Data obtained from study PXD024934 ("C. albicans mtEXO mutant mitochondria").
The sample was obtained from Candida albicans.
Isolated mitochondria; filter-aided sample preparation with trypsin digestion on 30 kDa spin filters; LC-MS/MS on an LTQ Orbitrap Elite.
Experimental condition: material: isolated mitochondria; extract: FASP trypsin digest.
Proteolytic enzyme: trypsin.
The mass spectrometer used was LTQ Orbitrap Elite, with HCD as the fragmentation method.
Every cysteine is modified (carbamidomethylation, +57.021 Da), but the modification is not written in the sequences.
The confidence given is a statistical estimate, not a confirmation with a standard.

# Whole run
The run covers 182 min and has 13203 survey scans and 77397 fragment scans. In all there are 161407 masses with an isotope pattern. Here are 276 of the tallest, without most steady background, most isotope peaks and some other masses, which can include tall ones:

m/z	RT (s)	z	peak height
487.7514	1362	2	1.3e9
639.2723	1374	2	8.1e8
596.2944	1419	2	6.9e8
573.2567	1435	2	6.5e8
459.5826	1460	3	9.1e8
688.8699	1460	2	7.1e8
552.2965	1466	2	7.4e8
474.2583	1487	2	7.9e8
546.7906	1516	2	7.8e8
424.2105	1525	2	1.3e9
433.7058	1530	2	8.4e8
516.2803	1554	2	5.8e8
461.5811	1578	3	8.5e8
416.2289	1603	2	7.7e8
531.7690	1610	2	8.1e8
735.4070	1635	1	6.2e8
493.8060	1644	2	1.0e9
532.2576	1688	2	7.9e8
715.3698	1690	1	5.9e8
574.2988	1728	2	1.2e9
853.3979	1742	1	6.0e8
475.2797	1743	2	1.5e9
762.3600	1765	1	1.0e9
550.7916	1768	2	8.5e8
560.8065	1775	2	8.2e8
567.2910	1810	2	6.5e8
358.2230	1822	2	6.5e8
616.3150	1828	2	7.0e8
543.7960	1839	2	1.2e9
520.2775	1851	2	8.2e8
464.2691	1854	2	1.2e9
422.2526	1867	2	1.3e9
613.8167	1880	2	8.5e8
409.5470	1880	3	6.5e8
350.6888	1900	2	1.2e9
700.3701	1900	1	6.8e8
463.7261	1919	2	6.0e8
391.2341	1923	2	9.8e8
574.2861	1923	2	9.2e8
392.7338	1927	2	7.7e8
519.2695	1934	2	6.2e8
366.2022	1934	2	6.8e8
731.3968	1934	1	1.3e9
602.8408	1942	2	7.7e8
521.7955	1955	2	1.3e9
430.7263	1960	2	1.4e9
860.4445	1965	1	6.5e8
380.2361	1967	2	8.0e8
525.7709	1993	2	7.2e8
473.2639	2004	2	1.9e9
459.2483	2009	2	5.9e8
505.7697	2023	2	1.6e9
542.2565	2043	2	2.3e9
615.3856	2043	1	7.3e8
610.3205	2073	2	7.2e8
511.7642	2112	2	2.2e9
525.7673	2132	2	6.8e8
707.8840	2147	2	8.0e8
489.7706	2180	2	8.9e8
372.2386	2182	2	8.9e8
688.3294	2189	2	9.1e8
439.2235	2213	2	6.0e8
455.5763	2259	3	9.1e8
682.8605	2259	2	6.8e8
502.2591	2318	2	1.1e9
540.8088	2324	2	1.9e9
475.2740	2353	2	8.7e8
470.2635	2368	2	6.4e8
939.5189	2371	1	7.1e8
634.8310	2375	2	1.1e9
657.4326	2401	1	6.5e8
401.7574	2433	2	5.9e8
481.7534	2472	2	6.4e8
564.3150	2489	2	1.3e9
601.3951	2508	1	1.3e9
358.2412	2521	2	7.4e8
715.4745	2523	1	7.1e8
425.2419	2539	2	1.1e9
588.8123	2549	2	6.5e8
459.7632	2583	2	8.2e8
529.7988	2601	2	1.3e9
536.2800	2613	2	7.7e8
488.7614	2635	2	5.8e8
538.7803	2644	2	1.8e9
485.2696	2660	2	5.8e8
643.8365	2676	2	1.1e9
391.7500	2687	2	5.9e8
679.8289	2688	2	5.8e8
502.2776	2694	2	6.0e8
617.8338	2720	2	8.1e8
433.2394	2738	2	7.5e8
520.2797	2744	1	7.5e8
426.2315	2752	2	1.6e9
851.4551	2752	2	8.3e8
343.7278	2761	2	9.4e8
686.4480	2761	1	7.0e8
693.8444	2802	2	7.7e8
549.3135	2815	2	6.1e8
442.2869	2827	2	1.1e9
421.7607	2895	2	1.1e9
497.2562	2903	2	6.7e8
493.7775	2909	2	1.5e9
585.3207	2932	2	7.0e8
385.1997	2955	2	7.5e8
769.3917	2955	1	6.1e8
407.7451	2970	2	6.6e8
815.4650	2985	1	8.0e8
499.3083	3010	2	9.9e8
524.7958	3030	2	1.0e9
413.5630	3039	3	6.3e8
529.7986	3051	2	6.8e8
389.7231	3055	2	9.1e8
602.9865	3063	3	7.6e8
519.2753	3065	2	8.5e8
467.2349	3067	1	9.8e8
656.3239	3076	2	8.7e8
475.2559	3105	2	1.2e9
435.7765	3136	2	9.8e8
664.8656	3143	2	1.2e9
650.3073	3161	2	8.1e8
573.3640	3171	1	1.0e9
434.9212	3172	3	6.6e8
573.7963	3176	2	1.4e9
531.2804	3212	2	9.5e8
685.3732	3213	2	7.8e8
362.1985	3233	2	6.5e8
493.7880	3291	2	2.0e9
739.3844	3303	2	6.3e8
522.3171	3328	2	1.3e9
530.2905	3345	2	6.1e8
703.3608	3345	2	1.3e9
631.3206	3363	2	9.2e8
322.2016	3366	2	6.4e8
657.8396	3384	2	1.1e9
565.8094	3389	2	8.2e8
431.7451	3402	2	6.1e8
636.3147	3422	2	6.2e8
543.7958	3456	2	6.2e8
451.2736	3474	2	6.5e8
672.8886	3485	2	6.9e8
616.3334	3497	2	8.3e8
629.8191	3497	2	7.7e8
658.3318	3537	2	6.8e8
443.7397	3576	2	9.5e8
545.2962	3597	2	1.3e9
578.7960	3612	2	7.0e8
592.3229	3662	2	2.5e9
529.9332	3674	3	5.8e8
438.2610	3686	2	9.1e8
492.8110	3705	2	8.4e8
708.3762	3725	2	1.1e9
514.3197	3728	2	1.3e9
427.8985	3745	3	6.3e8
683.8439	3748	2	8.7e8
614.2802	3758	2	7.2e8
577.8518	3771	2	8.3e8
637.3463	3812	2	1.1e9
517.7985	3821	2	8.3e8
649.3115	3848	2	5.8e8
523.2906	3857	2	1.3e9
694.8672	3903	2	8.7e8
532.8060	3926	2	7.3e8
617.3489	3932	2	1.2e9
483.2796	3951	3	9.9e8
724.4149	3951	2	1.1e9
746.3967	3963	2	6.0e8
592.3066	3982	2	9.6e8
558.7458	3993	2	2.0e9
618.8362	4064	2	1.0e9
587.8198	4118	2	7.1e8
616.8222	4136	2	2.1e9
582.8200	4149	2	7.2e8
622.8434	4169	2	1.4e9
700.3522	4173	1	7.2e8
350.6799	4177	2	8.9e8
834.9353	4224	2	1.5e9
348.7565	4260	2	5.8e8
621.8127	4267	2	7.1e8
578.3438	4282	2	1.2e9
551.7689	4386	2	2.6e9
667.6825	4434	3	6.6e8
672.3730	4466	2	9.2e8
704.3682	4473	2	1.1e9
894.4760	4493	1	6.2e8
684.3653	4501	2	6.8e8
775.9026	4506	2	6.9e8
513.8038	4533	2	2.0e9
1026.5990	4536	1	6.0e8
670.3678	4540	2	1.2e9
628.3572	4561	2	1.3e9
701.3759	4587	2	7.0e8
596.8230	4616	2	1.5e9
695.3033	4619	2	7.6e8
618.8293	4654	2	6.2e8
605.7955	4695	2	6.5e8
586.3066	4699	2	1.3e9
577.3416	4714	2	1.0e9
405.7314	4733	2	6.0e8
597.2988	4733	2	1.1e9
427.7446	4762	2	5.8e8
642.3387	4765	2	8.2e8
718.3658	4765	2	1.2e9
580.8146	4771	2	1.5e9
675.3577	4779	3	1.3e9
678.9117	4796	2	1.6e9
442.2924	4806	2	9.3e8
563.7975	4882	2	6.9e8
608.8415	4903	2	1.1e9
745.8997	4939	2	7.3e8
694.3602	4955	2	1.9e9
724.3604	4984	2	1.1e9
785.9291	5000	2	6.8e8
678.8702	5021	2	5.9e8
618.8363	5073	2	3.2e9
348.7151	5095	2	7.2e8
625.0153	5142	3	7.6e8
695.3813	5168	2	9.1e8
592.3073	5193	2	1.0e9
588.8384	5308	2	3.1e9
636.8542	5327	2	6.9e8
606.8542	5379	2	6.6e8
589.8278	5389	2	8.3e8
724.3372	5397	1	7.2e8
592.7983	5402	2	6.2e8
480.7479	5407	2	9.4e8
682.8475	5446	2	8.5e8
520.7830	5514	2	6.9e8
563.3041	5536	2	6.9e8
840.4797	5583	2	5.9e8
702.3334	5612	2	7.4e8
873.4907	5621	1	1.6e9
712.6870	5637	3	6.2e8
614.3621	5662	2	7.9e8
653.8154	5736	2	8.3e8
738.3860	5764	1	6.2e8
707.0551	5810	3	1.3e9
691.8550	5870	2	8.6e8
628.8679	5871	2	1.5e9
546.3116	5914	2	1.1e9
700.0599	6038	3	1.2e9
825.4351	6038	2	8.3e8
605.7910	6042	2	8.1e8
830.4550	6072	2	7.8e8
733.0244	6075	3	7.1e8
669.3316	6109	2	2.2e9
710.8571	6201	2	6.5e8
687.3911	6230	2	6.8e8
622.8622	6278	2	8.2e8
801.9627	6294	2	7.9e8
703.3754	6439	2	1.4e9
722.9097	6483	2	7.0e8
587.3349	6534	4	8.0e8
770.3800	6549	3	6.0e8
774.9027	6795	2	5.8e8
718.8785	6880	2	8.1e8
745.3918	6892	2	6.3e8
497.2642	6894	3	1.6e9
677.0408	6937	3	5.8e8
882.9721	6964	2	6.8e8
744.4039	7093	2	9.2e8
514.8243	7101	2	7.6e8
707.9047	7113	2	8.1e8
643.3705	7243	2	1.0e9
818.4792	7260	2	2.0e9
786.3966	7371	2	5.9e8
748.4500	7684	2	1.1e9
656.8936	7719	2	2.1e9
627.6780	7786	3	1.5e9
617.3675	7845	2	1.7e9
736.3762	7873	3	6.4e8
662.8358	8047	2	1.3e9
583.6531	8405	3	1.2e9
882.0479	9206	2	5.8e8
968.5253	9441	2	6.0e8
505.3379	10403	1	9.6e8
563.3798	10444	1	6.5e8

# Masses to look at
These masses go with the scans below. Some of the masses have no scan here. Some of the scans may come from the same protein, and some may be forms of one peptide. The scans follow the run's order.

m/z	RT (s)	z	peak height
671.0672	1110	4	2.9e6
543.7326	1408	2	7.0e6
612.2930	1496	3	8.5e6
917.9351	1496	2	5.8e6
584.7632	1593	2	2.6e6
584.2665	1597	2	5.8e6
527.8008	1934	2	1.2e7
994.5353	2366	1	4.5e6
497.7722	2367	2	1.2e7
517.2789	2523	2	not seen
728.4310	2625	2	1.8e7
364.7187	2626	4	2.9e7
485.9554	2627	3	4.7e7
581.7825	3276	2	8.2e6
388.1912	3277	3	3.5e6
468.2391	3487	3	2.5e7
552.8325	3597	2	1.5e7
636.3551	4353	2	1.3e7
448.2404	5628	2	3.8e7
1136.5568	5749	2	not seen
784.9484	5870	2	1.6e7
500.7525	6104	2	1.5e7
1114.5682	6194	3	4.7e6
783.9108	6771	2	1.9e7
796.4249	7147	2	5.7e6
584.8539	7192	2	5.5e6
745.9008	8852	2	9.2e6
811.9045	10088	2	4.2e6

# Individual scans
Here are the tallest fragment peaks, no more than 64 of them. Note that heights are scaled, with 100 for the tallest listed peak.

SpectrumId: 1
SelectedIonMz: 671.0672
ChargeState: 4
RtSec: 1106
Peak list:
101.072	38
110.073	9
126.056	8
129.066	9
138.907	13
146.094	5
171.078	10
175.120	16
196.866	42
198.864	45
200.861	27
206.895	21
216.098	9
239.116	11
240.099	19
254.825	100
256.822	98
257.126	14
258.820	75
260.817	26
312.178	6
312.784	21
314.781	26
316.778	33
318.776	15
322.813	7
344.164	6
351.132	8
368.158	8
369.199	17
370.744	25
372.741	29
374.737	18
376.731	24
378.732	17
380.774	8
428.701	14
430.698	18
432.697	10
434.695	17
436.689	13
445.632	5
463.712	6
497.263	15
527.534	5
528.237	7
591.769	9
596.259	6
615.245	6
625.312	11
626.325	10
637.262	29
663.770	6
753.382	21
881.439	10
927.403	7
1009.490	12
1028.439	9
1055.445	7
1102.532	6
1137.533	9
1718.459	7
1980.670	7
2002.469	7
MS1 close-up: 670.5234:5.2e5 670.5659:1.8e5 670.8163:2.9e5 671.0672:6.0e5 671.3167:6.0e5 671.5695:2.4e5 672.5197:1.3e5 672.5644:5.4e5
Peak annotations: y1 at 175.120; y2 at 312.178; y3 at 369.199; y4 at 497.263; y5 at 625.312; y6 at 753.382; y7 at 881.439; y8 at 1009.490; y9 at 1137.533; b2 at 216.098; b8-NH3 at 927.403; b8-H2O(2+) at 463.712; b9-NH3 at 1055.445; b9-NH3(2+) at 528.237; b10-H2O(2+) at 591.769; a1 at 101.072; Imm-H at 110.073
Assignment: QSSTFHQQQQQSQQQQQQQGHR selected as M+1, 85%
Source protein: Rax1p (RAX1, Q5ANJ8)

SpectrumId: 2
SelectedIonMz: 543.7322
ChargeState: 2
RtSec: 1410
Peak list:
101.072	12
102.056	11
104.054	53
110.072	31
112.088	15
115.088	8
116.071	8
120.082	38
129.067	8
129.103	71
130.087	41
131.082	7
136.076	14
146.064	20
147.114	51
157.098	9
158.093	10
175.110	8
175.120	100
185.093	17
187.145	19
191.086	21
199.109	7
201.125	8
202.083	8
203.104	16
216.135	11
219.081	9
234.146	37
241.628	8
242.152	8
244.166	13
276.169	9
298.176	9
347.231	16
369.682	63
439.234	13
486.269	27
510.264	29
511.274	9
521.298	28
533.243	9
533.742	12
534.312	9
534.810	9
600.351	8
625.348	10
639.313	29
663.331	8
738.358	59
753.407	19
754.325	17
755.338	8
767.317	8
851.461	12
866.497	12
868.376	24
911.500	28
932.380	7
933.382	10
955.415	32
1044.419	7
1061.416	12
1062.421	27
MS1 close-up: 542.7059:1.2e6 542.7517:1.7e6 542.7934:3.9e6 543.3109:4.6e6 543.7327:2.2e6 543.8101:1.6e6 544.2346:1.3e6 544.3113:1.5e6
Peak annotations: y1 at 175.120; y2 at 276.169; y3 at 439.234; y4 at 510.264; y5 at 639.313; y6 at 754.325; y7 at 868.376; y8 at 955.415; b2 at 219.081; y1-NH3 at 158.093; a2 at 191.086; Imm-E at 102.056; Imm-M at 104.054; Imm-R-NH3 at 112.088; Imm-Y at 136.076
Assignment: MSNDEAYTR, 99%
Source protein: Phosphatidylethanolamine N-methyltransferase (CHO2, Q59LV5)

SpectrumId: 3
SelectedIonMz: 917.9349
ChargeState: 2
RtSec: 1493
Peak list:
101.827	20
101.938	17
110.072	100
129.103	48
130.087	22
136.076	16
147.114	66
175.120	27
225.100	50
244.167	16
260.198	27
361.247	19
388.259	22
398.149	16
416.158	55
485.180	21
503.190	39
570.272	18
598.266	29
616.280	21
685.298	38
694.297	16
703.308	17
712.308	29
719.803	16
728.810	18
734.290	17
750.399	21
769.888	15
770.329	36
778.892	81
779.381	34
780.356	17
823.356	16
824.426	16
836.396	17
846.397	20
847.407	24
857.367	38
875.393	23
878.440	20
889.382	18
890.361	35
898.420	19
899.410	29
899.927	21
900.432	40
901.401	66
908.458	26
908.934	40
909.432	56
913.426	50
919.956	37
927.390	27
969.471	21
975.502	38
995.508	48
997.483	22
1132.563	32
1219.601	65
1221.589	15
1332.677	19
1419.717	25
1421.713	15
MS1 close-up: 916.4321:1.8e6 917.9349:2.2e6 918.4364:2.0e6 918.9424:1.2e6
Peak annotations: y1 at 147.114; y2 at 260.198; y3 at 361.247; y7 at 750.399; y9 at 908.458; y10 at 995.508; y11 at 1132.563; y12 at 1219.601; y13 at 1332.677; y14 at 1419.717; y15(2+) at 778.892; y16(2+) at 836.396; b3 at 416.158; b4 at 503.190; b5 at 616.280; b6 at 703.308; b8 at 927.390; b13(2+) at 694.297; y1-H2O at 129.103; y1-NH3 at 130.087; y15-H2O(2+) at 769.888; b3-H2O at 398.149; b4-H2O at 485.180; b5-H2O at 598.266; b6-H2O at 685.298; b14-H2O(2+) at 728.810; a8 at 899.410; parent-H2O(2+) at 908.934; parent-NH3(2+) at 909.432; int HS at 225.100; Imm-H at 110.072; Imm-Y at 136.076
Assignment: YDHSLSHSSATNSSTIK, 99%
Source protein: Ifr2p (IFR2, A0A1D8PSE7)

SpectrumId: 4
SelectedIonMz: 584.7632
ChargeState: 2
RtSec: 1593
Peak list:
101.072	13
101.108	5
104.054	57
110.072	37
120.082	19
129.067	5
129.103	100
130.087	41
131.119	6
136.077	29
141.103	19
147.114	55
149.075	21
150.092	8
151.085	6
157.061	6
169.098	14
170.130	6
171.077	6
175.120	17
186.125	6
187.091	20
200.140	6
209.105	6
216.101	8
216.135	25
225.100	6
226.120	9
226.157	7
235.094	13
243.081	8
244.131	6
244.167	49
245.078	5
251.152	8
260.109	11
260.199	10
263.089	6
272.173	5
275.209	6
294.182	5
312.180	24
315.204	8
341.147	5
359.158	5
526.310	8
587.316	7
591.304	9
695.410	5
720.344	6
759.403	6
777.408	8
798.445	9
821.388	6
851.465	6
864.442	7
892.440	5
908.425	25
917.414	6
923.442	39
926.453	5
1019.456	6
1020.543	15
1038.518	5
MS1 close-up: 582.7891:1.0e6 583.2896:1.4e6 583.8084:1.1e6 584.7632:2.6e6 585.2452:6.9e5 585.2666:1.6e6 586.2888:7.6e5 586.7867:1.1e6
Peak annotations: y1 at 147.114; y2 at 260.199; y5 at 591.304; y6 at 720.344; y7 at 821.388; y8 at 908.425; b2 at 260.109; y1-H2O at 129.103; y1-NH3 at 130.087; y9-NH3 at 1019.456; b2-NH3 at 243.081; Imm-Q at 101.072; Imm-K at 101.108; Imm-M at 104.054
Assignment: MQSTESDELK selected as M+1, 90%
Source protein: Phosphatidylethanolamine N-methyltransferase (CHO2, Q59LV5)

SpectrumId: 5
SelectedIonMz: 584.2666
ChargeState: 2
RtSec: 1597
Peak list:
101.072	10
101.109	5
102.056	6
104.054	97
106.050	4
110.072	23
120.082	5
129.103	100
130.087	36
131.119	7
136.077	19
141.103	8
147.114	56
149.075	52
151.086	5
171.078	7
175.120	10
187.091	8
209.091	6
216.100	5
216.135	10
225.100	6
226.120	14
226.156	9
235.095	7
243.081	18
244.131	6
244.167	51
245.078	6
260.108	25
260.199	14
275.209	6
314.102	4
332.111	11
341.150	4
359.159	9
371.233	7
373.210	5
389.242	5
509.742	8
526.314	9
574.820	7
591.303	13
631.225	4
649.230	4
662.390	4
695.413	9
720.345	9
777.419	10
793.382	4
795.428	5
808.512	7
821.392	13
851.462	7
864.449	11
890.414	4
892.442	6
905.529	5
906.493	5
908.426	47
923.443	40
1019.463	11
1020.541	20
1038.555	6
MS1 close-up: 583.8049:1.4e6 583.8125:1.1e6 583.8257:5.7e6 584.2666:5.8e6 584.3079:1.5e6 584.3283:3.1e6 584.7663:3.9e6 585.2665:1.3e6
Peak annotations: y1 at 147.114; y2 at 260.199; y3 at 389.242; y5 at 591.303; y6 at 720.345; y7 at 821.392; y8 at 908.426; b2 at 260.108; y1-H2O at 129.103; y1-NH3 at 130.087; y3-H2O at 371.233; y8-H2O at 890.414; y9-NH3 at 1019.463; y9-H2O(2+) at 509.742; b2-NH3 at 243.081; int ESD-H2O at 314.102; int ESD at 332.111; Imm-Q at 101.072; Imm-K at 101.109; Imm-E at 102.056; Imm-M at 104.054
Assignment: MQSTESDELK, 99%
Source protein: Phosphatidylethanolamine N-methyltransferase (CHO2, Q59LV5)

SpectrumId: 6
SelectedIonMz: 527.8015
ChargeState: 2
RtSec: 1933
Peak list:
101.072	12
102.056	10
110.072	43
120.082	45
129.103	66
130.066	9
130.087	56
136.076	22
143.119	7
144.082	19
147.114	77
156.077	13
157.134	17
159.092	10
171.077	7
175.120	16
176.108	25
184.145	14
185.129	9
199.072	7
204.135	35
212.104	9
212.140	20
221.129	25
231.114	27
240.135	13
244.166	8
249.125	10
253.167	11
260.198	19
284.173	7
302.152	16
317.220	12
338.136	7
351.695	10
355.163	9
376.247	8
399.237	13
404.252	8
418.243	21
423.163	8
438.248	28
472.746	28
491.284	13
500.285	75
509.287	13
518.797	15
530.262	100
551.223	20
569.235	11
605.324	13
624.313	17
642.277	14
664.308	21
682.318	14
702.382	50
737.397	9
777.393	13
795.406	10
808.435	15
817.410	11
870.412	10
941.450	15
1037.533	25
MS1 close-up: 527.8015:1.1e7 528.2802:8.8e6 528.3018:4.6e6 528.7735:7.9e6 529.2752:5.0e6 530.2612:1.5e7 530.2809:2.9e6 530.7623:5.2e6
Peak annotations: y1 at 147.114; y2 at 260.198; y6(2+) at 376.247; b5 at 569.235; b6 at 682.318; b7 at 795.406; y1-H2O at 129.103; y1-NH3 at 130.087; b2-H2O at 199.072; b4-H2O at 423.163; b5-H2O at 551.223; b6-H2O at 664.308; b7-H2O at 777.393; a1 at 102.056; parent-H2O(2+) at 518.797; Imm-Q at 101.072; Imm-H at 110.072
Assignment: ESSHQLLLK, 99%
Source protein: Rax1p (RAX1, Q5ANJ8)

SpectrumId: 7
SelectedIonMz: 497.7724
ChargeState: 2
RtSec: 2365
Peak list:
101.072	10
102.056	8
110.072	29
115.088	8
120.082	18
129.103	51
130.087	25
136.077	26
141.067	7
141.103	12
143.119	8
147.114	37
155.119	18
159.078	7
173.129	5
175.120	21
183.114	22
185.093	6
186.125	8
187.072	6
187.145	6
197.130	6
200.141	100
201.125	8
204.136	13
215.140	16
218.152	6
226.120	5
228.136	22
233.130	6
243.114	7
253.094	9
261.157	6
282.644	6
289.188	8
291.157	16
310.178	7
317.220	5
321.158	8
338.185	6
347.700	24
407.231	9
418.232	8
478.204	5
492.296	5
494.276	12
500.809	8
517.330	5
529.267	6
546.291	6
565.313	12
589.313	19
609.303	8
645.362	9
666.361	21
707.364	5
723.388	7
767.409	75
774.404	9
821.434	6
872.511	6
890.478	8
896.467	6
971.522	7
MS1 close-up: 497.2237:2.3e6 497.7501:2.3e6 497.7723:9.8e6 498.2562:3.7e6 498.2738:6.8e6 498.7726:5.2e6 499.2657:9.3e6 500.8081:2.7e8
Peak annotations: y1 at 175.120; y2 at 338.185; y4 at 494.276; y5 at 565.313; y6 at 666.361; y7 at 767.409; b2 at 228.136; y2-NH3 at 321.158; a2 at 200.141; Imm-Y at 136.077
Assignment: NITTAGVYR, 99%
Source protein: Phosphatidylethanolamine N-methyltransferase (CHO2, Q59LV5)

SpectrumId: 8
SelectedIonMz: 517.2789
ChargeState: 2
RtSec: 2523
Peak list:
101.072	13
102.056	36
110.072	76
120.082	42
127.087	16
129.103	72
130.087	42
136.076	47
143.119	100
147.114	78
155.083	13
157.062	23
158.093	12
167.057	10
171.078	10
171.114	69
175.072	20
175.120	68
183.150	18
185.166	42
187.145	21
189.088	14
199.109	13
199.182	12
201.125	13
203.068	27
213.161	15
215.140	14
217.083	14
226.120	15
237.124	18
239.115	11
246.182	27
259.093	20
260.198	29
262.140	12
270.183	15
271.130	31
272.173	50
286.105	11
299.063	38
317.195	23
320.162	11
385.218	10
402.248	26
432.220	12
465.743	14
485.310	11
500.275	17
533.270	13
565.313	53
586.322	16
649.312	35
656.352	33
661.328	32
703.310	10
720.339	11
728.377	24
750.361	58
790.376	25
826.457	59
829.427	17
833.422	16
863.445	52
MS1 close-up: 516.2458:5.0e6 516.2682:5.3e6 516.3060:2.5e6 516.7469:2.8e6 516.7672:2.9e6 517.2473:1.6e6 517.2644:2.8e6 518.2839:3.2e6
Peak annotations: y1 at 175.120; y3 at 402.248; y5 at 649.312; y6 at 750.361; y7 at 863.445; b2 at 171.114; y1-NH3 at 158.093; y3-NH3 at 385.218; a2 at 143.119
Assignment: AVLTSCNLR, 90%
Source protein: Cwt1p (CWT1, Q59M50)

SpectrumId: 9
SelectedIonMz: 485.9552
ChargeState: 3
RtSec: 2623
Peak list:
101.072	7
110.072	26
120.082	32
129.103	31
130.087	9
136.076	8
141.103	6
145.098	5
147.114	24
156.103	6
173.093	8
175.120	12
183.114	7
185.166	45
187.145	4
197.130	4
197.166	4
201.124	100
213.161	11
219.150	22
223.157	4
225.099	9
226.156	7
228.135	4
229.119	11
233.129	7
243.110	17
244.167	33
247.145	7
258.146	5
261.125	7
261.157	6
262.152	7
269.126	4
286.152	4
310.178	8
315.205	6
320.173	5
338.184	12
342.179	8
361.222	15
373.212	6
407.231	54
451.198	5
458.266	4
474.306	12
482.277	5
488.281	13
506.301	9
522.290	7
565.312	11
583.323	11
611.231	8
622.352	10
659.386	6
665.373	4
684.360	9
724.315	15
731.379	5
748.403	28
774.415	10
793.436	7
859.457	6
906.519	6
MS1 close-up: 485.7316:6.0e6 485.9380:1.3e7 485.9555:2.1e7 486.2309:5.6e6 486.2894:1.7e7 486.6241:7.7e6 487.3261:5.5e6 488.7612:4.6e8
Peak annotations: y1 at 147.114; y2 at 244.167; y3 at 315.205; y6 at 665.373; y7 at 793.436; y8 at 906.519; y9(2+) at 522.290; y11(2+) at 622.352; b2 at 213.161; y1-H2O at 129.103; y1-NH3 at 130.087; y2-H2O at 226.156; a2 at 185.166; int ISH-H2O at 320.173; int ISH at 338.184; int QVN at 342.179; Imm-Q at 101.072; Imm-H at 110.072
Assignment: LVISHIQVNHAPK, 99%
Source protein: Large ribosomal subunit protein uL22 (RPL17B, Q59TE0)

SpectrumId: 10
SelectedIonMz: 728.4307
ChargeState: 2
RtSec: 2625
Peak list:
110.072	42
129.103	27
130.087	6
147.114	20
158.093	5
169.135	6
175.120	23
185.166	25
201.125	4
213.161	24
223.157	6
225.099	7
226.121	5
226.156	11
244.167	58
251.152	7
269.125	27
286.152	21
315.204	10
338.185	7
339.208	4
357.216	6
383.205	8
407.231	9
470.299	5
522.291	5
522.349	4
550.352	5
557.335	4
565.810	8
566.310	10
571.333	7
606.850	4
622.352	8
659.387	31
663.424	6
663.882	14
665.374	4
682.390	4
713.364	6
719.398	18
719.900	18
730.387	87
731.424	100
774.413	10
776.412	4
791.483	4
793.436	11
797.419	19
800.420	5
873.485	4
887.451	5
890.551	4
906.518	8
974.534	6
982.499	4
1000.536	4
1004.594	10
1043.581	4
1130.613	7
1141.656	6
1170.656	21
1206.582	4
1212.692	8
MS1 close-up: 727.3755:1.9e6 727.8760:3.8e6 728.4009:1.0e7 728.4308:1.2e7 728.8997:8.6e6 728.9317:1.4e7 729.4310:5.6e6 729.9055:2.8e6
Same neutral mass as scan 9, in a different charge state and at about the same time. Recurring here: scan 9's y1, y2, y3, y6, y7, y8, y9(2+) and y11(2+).
Peak annotations: y1 at 147.114; y2 at 244.167; y3 at 315.204; y5 at 566.310; y6 at 665.374; y7 at 793.436; y8 at 906.518; y9 at 1043.581; y9(2+) at 522.291; y10 at 1130.613; y10(2+) at 565.810; y11(2+) at 622.352; b2 at 213.161; b6 at 663.424; b7 at 791.483; b8 at 890.551; b9 at 1004.594; b10 at 1141.656; b10(2+) at 571.333; b11 at 1212.692; b11(2+) at 606.850; y1-H2O at 129.103; y1-NH3 at 130.087; y2-H2O at 226.156; y7-NH3 at 776.412; a2 at 185.166; int ISH at 338.185; Imm-H at 110.072
Assignment: LVISHIQVNHAPK, 99%
Source protein: Large ribosomal subunit protein uL22 (RPL17B, Q59TE0)

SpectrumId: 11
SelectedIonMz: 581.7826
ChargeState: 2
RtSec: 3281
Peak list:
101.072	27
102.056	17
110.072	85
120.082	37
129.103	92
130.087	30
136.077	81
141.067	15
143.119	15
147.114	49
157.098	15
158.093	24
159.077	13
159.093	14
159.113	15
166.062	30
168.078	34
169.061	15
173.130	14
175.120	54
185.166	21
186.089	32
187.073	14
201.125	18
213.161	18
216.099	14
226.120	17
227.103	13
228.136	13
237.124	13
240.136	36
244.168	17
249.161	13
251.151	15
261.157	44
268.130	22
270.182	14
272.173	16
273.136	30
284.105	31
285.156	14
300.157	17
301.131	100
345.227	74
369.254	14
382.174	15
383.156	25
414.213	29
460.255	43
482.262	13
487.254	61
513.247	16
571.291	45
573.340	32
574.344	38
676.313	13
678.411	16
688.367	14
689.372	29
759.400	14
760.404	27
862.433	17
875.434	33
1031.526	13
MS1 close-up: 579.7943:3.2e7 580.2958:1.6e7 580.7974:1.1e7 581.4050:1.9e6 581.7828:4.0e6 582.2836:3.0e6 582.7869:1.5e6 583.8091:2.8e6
Peak annotations: y1 at 147.114; y2 at 261.157; y4 at 487.254; y7 at 862.433; b2 at 301.131; b3 at 414.213; b5 at 676.313; y1-H2O at 129.103; y1-NH3 at 130.087; a2 at 273.136; int HLFD at 513.247; Imm-E at 102.056; Imm-H at 110.072; Imm-F at 120.082; Imm-Y at 136.077
Assignment: YHLFDPENK, 99%
Source protein: Phosphatidylethanolamine N-methyltransferase (CHO2, Q59LV5)

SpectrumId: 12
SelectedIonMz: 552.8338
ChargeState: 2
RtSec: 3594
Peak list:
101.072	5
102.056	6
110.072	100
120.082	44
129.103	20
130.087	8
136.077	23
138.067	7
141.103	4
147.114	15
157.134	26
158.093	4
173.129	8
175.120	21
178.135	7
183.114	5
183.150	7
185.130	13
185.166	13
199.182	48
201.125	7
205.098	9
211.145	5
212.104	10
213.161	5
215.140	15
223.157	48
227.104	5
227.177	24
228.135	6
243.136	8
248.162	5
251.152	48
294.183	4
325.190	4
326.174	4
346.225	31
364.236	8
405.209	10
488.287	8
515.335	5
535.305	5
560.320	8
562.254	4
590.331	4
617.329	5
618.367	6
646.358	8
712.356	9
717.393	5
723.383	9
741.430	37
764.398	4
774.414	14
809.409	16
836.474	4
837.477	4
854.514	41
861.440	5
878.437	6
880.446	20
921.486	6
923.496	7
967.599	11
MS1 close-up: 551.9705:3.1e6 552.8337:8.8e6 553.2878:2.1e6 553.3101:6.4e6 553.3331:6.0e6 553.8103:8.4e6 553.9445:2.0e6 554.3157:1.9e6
Peak annotations: y1 at 175.120; y4 at 515.335; y6 at 741.430; y7 at 854.514; y8 at 967.599; b2 at 251.152; b3 at 364.236; b5 at 590.331; y1-NH3 at 158.093; b3-H2O at 346.225; a2 at 223.157; int LP-CO at 183.150; int VI-CO at 185.166; int LL-CO at 199.182; int LP at 211.145; int VI at 213.161; int PE at 227.104; int LL at 227.177; int PEV at 326.174; Imm-Q at 101.072; Imm-E at 102.056; Imm-H at 110.072
Assignment: HLLPEVIQR, 99%
Source protein: Phosphatidylethanolamine N-methyltransferase (CHO2, Q59LV5)
Likely co-fragmented peptide: ALFGASAGANVK [z=2] - y1 at 147.114; b2 at 185.130; y5 at 488.287; y7 at 646.358; y8 at 717.393; y9 at 774.414; y10 at 921.486

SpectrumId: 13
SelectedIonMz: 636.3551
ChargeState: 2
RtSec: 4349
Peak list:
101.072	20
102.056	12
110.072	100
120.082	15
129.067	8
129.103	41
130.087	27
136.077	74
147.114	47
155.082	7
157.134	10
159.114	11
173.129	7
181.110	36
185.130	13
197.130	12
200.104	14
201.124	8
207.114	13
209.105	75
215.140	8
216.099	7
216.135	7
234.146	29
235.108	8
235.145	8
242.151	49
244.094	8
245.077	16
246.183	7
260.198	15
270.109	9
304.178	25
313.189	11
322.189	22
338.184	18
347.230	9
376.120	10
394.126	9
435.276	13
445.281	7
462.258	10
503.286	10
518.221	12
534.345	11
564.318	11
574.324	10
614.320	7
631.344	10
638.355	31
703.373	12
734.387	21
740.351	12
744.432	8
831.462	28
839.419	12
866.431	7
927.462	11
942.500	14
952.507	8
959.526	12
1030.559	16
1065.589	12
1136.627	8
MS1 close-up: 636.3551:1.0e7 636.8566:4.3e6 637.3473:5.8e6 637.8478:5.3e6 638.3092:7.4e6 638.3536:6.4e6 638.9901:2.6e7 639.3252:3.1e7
Peak annotations: y1 at 147.114; y2 at 260.198; y4 at 503.286; y5 at 631.344; y6 at 744.432; y7 at 831.462; y8 at 959.526; y9 at 1030.559; b2 at 129.067; b3 at 242.151; b4 at 313.189; y1-H2O at 129.103; y1-NH3 at 130.087; y5-NH3 at 614.320; y8-NH3 at 942.500; a2 at 101.072; Imm-E at 102.056
Assignment: GALAQSIQNEIK, 99%
Source protein: Phosphatidylethanolamine N-methyltransferase (CHO2, Q59LV5)

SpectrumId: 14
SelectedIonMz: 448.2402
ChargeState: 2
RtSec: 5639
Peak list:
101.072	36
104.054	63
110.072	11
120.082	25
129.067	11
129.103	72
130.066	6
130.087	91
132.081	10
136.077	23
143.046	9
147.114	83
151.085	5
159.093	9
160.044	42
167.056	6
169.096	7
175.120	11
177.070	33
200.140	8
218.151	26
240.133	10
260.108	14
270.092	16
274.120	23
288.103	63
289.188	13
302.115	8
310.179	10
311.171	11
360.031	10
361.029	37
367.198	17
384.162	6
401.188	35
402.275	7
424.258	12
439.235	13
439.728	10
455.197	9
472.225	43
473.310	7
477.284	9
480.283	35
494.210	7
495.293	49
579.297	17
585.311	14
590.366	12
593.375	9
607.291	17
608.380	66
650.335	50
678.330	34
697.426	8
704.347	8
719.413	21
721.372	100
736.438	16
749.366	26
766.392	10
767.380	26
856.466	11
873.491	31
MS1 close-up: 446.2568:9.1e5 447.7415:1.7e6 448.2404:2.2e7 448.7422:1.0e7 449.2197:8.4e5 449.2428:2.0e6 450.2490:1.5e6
Peak annotations: y1 at 147.114; y2 at 310.179; y4 at 480.283; y5 at 593.375; b2 at 302.115; b4 at 472.225; b5 at 585.311; y1-H2O at 129.103; y1-NH3 at 130.087; a2 at 274.120; parent-NH3(2+) at 439.235; Imm-Y at 136.077; Imm-W at 159.093
Assignment: DWIGLYK selected as M+1, 90%
Source protein: Phosphatidylethanolamine N-methyltransferase (CHO2, Q59LV5)

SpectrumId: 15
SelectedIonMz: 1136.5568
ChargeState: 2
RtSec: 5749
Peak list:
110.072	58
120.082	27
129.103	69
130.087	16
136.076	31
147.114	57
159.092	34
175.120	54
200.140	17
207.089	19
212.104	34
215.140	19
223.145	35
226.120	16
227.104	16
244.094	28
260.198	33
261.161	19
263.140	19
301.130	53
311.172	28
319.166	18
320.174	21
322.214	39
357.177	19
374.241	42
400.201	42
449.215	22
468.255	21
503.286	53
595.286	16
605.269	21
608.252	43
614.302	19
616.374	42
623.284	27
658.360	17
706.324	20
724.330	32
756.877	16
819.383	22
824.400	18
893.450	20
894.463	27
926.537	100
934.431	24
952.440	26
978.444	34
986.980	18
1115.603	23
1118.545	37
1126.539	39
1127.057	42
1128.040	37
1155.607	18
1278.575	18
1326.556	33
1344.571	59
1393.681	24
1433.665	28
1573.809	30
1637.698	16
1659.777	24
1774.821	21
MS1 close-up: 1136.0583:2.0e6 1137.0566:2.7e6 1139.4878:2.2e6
Peak annotations: y1 at 147.114; y2 at 260.198; y3 at 374.241; y4 at 503.286; y5 at 616.374; y8 at 926.537; y10 at 1155.607; b6 at 623.284; b7 at 724.330; b9 at 952.440; b12 at 1344.571; y1-H2O at 129.103; y1-NH3 at 130.087; b6-H2O at 605.269; b7-H2O at 706.324; b9-H2O at 934.431; b12-H2O at 1326.556; b15-NH3 at 1637.698; a2 at 215.140; a6 at 595.286; parent-H2O(2+) at 1126.539; parent-NH3(2+) at 1127.057; int PN at 212.104; int EN at 244.094; int PNV at 311.172; int IEN at 357.177; Imm-H at 110.072; Imm-Y at 136.076
Assignment: ELGADHTLDYNDPNVIENLK selected as M+2, 99%
Source protein: Ifr2p (IFR2, A0A1D8PSE7)

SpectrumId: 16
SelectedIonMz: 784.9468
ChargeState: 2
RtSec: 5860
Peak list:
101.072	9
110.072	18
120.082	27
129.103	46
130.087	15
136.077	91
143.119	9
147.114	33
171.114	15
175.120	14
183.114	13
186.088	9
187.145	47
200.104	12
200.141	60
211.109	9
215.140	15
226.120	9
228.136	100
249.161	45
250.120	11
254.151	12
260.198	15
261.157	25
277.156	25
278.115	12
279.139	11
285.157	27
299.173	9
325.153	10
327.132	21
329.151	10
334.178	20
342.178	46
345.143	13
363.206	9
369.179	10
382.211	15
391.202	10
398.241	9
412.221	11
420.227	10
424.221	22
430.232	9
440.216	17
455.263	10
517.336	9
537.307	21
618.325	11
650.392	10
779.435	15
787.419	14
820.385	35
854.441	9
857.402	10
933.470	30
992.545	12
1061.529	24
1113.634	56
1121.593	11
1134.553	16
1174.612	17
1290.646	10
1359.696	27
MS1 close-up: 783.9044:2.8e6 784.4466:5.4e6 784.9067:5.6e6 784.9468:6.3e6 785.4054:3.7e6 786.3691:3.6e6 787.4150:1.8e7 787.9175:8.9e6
Peak annotations: y1 at 147.114; y2 at 260.198; y10 at 1113.634; b2 at 228.136; b3 at 342.178; b4 at 455.263; y1-H2O at 129.103; y1-NH3 at 130.087; b2-NH3 at 211.109; b3-NH3 at 325.153; a2 at 200.141; int NLPS at 412.221; Imm-Q at 101.072
Assignment: NLNLPSNLNSQIIK selected as M+1, 85%
Source protein: Rax1p (RAX1, Q5ANJ8)

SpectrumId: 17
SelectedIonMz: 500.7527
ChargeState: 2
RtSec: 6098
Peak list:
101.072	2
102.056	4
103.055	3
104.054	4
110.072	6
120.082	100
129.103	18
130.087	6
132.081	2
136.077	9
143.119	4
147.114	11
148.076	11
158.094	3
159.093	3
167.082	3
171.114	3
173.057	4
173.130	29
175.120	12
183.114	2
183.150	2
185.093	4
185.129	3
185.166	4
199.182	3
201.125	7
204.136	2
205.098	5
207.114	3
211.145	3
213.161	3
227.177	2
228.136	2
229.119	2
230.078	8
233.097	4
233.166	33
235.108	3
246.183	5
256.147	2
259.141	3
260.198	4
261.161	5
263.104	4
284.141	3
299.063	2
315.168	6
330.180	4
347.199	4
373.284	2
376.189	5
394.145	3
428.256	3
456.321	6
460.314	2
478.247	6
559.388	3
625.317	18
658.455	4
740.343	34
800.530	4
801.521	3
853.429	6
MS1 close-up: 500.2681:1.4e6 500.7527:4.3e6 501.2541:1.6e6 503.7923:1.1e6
Peak annotations: y1 at 175.120; y4 at 478.247; y5 at 625.317; y6 at 740.343; y7 at 853.429; b2 at 261.161; b3 at 376.189; y1-NH3 at 158.094; y2-NH3 at 259.141; y3-NH3 at 330.180; a2 at 233.166; int LD-CO at 201.125; int LD at 229.119; int DF-CO at 235.108; int DF at 263.104; int DFM at 394.145; Imm-M at 104.054; Imm-F at 120.082
Assignment: FLDFMATR, 99%
Source protein: Rax1p (RAX1, Q5ANJ8)

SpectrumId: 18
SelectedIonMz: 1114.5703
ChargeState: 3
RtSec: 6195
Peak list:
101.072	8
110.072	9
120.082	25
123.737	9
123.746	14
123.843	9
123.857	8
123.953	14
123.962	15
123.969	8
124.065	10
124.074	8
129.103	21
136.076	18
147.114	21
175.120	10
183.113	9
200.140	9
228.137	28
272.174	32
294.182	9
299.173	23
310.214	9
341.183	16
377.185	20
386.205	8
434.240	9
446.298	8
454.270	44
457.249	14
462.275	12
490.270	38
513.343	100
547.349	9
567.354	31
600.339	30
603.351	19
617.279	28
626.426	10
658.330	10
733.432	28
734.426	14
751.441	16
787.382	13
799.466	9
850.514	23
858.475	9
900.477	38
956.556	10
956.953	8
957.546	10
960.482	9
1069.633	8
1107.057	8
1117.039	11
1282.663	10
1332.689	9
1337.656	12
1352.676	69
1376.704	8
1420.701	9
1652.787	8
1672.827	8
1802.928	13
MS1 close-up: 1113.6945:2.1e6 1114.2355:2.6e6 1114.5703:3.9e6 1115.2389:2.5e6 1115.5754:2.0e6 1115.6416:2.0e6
Peak annotations: y1 at 147.114; y5 at 600.339; y8 at 956.556; y9 at 1069.633; y14 at 1672.827; y23(2+) at 1332.689; b2 at 228.137; b3 at 299.173; y1-H2O at 129.103; y3-H2O at 386.205; a2 at 200.140; Imm-Q at 101.072; Imm-H at 110.072; Imm-Y at 136.076
Assignment: INAYQSTPSHIELTLTEEDEIVEKPVEQK selected as M+1, 85%
Source protein: Large ribosomal subunit protein uL22 (RPL17B, Q59TE0)

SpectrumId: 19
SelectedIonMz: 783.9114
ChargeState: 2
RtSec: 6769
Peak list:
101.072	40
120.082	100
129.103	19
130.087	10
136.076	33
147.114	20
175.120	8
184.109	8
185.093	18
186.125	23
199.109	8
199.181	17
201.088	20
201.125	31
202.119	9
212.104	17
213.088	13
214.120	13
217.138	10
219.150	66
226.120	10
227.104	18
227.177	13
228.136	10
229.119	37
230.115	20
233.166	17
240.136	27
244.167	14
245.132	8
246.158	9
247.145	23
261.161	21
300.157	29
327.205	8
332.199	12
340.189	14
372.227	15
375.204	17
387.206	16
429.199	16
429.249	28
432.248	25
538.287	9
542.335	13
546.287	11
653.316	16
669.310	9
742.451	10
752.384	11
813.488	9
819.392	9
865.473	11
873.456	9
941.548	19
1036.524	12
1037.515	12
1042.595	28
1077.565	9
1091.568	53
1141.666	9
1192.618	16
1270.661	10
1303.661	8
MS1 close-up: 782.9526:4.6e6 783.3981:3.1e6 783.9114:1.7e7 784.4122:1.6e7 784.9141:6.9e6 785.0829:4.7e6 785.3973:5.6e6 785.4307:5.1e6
Peak annotations: y1 at 147.114; y4 at 538.287; y5 at 653.316; y6 at 752.384; y7 at 865.473; y9 at 1091.568; y9(2+) at 546.287; y10 at 1192.618; b2 at 247.145; b3 at 375.204; y1-H2O at 129.103; y1-NH3 at 130.087; y11-NH3 at 1303.661; a2 at 219.150; int PEL at 340.189; int PELVDD at 669.310; Imm-Q at 101.072; Imm-F at 120.082; Imm-Y at 136.076
Assignment: FVQTPELVDDYLK, 99%
Source protein: Ifr2p (IFR2, A0A1D8PSE7)

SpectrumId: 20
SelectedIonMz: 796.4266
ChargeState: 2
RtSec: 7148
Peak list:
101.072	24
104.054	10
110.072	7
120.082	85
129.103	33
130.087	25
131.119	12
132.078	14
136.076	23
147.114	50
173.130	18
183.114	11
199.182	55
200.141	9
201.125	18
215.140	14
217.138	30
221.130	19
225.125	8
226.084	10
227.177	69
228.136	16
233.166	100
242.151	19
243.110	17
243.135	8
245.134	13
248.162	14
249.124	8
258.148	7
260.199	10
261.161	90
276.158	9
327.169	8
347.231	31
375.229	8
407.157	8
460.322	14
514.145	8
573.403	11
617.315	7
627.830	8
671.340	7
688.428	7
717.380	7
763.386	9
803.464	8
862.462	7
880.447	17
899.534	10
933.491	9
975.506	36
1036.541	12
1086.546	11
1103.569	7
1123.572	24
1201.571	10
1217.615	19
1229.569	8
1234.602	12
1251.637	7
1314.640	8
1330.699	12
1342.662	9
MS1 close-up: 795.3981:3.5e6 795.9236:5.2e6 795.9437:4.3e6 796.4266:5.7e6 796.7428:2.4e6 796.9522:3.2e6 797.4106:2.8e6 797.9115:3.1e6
Peak annotations: y1 at 147.114; y2 at 260.199; y3 at 347.231; y4 at 460.322; y5 at 573.403; y6 at 688.428; y7 at 803.464; y9 at 975.506; y10 at 1103.569; y11 at 1217.615; y12 at 1330.699; b2 at 261.161; y1-H2O at 129.103; y1-NH3 at 130.087; y10-NH3 at 1086.546; b12-NH3 at 1314.640; a2 at 233.166; int LS-CO at 173.130; int LS-H2O at 183.114; int LL-CO at 199.182; int LN-CO at 200.141; int LS at 201.125; int LL at 227.177; int LN at 228.136; int NQ at 243.110; Imm-Q at 101.072; Imm-F at 120.082
Assignment: IFLNQGDDDLLSIK selected as M+1, 99%
Source protein: Phosphatidylethanolamine N-methyltransferase (CHO2, Q59LV5)

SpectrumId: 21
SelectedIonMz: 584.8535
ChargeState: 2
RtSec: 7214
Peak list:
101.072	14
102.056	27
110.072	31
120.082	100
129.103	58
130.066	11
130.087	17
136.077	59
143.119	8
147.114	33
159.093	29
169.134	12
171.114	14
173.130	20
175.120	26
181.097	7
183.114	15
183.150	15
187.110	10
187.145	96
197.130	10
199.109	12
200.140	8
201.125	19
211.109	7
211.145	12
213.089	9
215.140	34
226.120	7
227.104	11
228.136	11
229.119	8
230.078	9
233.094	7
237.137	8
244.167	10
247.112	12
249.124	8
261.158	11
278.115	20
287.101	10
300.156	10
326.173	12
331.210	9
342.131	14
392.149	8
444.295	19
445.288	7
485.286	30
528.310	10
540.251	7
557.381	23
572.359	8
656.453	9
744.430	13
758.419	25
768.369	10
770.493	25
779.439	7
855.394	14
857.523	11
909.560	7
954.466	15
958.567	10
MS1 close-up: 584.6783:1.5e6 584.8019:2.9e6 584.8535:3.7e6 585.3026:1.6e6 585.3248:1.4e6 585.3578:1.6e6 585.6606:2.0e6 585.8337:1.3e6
Peak annotations: y1 at 147.114; y2 at 261.158; y4 at 445.288; y7 at 744.430; y8 at 857.523; y9 at 958.567; y10(2+) at 528.310; b2 at 211.145; y1-H2O at 129.103; y1-NH3 at 130.087; a2 at 183.150; Imm-E at 102.056
Assignment: LPTLGEILANK, 90%
Source protein: Rax1p (RAX1, Q5ANJ8)

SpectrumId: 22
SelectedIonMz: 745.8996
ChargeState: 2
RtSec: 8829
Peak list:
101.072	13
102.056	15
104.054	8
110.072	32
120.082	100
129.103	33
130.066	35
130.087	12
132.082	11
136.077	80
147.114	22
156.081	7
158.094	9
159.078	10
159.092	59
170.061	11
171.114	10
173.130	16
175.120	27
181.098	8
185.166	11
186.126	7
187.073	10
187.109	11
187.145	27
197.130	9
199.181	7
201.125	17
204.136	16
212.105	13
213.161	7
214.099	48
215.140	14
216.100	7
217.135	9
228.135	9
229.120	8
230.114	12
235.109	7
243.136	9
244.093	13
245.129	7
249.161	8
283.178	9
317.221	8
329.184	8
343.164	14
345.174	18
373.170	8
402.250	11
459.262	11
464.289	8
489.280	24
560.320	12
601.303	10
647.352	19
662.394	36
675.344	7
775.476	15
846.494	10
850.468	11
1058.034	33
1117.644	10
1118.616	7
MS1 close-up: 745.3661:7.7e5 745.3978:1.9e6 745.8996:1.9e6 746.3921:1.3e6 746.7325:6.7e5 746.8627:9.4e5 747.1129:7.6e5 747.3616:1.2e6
Peak annotations: y1 at 147.114; y2 at 204.136; y3 at 317.221; y4 at 464.289; y6 at 662.394; y7 at 775.476; y10 at 1117.644; b2 at 373.170; y1-H2O at 129.103; y1-NH3 at 130.087; y2-H2O at 186.126; y2-NH3 at 187.109; a2 at 345.174; int NEV at 343.164; int LPTF at 459.262; Imm-E at 102.056; Imm-F at 120.082; Imm-W at 159.092
Assignment: WWNEVLPTFIGK selected as M+1, 95%
Source protein: Ifr2p (IFR2, A0A1D8PSE7)

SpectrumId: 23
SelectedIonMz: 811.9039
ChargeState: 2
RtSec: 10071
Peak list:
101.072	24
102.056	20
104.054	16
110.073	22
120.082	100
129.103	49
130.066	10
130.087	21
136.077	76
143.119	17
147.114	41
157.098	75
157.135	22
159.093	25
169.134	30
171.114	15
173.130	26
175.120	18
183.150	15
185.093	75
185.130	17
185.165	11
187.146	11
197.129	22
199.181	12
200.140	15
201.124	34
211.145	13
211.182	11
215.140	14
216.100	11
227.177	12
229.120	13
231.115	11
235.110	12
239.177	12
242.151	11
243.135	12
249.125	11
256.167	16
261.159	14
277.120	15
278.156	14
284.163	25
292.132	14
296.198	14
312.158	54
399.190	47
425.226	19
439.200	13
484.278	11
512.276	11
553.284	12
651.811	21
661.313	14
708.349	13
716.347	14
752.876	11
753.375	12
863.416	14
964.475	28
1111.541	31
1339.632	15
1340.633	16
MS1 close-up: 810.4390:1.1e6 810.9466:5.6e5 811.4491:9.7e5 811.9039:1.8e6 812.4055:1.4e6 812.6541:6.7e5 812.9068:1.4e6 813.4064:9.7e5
Peak annotations: y1 at 147.114; y2 at 278.156; y3 at 425.226; y4 at 553.284; y5 at 716.347; y6 at 863.416; y7 at 964.475; y8 at 1111.541; y10 at 1339.632; b2 at 185.093; b3 at 284.163; b4 at 399.190; b5 at 512.276; y1-H2O at 129.103; y1-NH3 at 130.087; y10-H2O(2+) at 661.313; a2 at 157.098; a3 at 256.167; a5 at 484.278; int PV-CO at 169.134; int PV at 197.129; int DL-CO at 201.124; int DL at 229.120; int FT-H2O at 231.115; int FT at 249.125; int LF at 261.159; int YQ at 292.132; int PVD at 312.158; int FYQ at 439.200; Imm-Q at 101.072; Imm-M at 104.054; Imm-F at 120.082; Imm-Y at 136.077; y10 iso1 at 1340.633
Assignment: SPVDLFTFYQFMK, 99%
Source protein: Rax1p (RAX1, Q5ANJ8)

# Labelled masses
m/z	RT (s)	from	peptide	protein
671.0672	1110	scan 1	QSSTFHQQQQQSQQQQQQQGHR selected as M+1	RAX1
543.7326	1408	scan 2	MSNDEAYTR	CHO2
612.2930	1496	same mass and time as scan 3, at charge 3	YDHSLSHSSATNSSTIK	IFR2
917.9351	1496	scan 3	YDHSLSHSSATNSSTIK	IFR2
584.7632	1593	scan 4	MQSTESDELK selected as M+1	CHO2
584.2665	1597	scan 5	MQSTESDELK	CHO2
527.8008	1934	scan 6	ESSHQLLLK	RAX1
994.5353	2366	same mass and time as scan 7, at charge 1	NITTAGVYR	CHO2
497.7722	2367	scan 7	NITTAGVYR	CHO2
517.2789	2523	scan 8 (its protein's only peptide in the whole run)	AVLTSCNLR	CWT1 (rests on one peptide)
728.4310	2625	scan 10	LVISHIQVNHAPK	RPL17B
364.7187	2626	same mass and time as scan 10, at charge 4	LVISHIQVNHAPK	RPL17B
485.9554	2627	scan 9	LVISHIQVNHAPK	RPL17B
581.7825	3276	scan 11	YHLFDPENK	CHO2
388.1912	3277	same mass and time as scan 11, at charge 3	YHLFDPENK	CHO2
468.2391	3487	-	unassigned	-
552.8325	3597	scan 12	HLLPEVIQR	CHO2
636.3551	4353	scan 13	GALAQSIQNEIK	CHO2
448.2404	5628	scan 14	DWIGLYK selected as M+1	CHO2
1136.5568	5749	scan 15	ELGADHTLDYNDPNVIENLK selected as M+2	IFR2
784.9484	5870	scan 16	NLNLPSNLNSQIIK selected as M+1	RAX1
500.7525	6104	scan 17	FLDFMATR	RAX1
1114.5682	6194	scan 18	INAYQSTPSHIELTLTEEDEIVEKPVEQK selected as M+1	RPL17B
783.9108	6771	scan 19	FVQTPELVDDYLK	IFR2
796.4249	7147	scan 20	IFLNQGDDDLLSIK selected as M+1	CHO2
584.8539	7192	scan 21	LPTLGEILANK	RAX1
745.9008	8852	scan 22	WWNEVLPTFIGK selected as M+1	IFR2
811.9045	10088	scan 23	SPVDLFTFYQFMK	RAX1

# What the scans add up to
- Scans 1, 6, 16, 17, 21 and 23: 6 peptides of Rax1p (RAX1, Q5ANJ8). These scans cover residues 34-44, 47-59, 95-116, 360-368, 377-390 and 422-429 of its 550 residues.
- Scans 2, 4, 5, 7, 11, 12, 13, 14 and 20: 8 peptides of Phosphatidylethanolamine N-methyltransferase (CHO2, Q59LV5). These scans cover residues 128-148, 512-520, 591-599, 601-609, 675-684, 707-713 and 849-862 of its 888 residues.
- Scans 3, 15, 19 and 22: 4 peptides of Ifr2p (IFR2, A0A1D8PSE7). These scans cover residues 112-128, 202-221 and 297-321 of its 358 residues.
- Scans 9, 10 and 18: 2 peptides of Large ribosomal subunit protein uL22 (RPL17B, Q59TE0). These scans cover residues 112-124 and 136-164 of its 185 residues.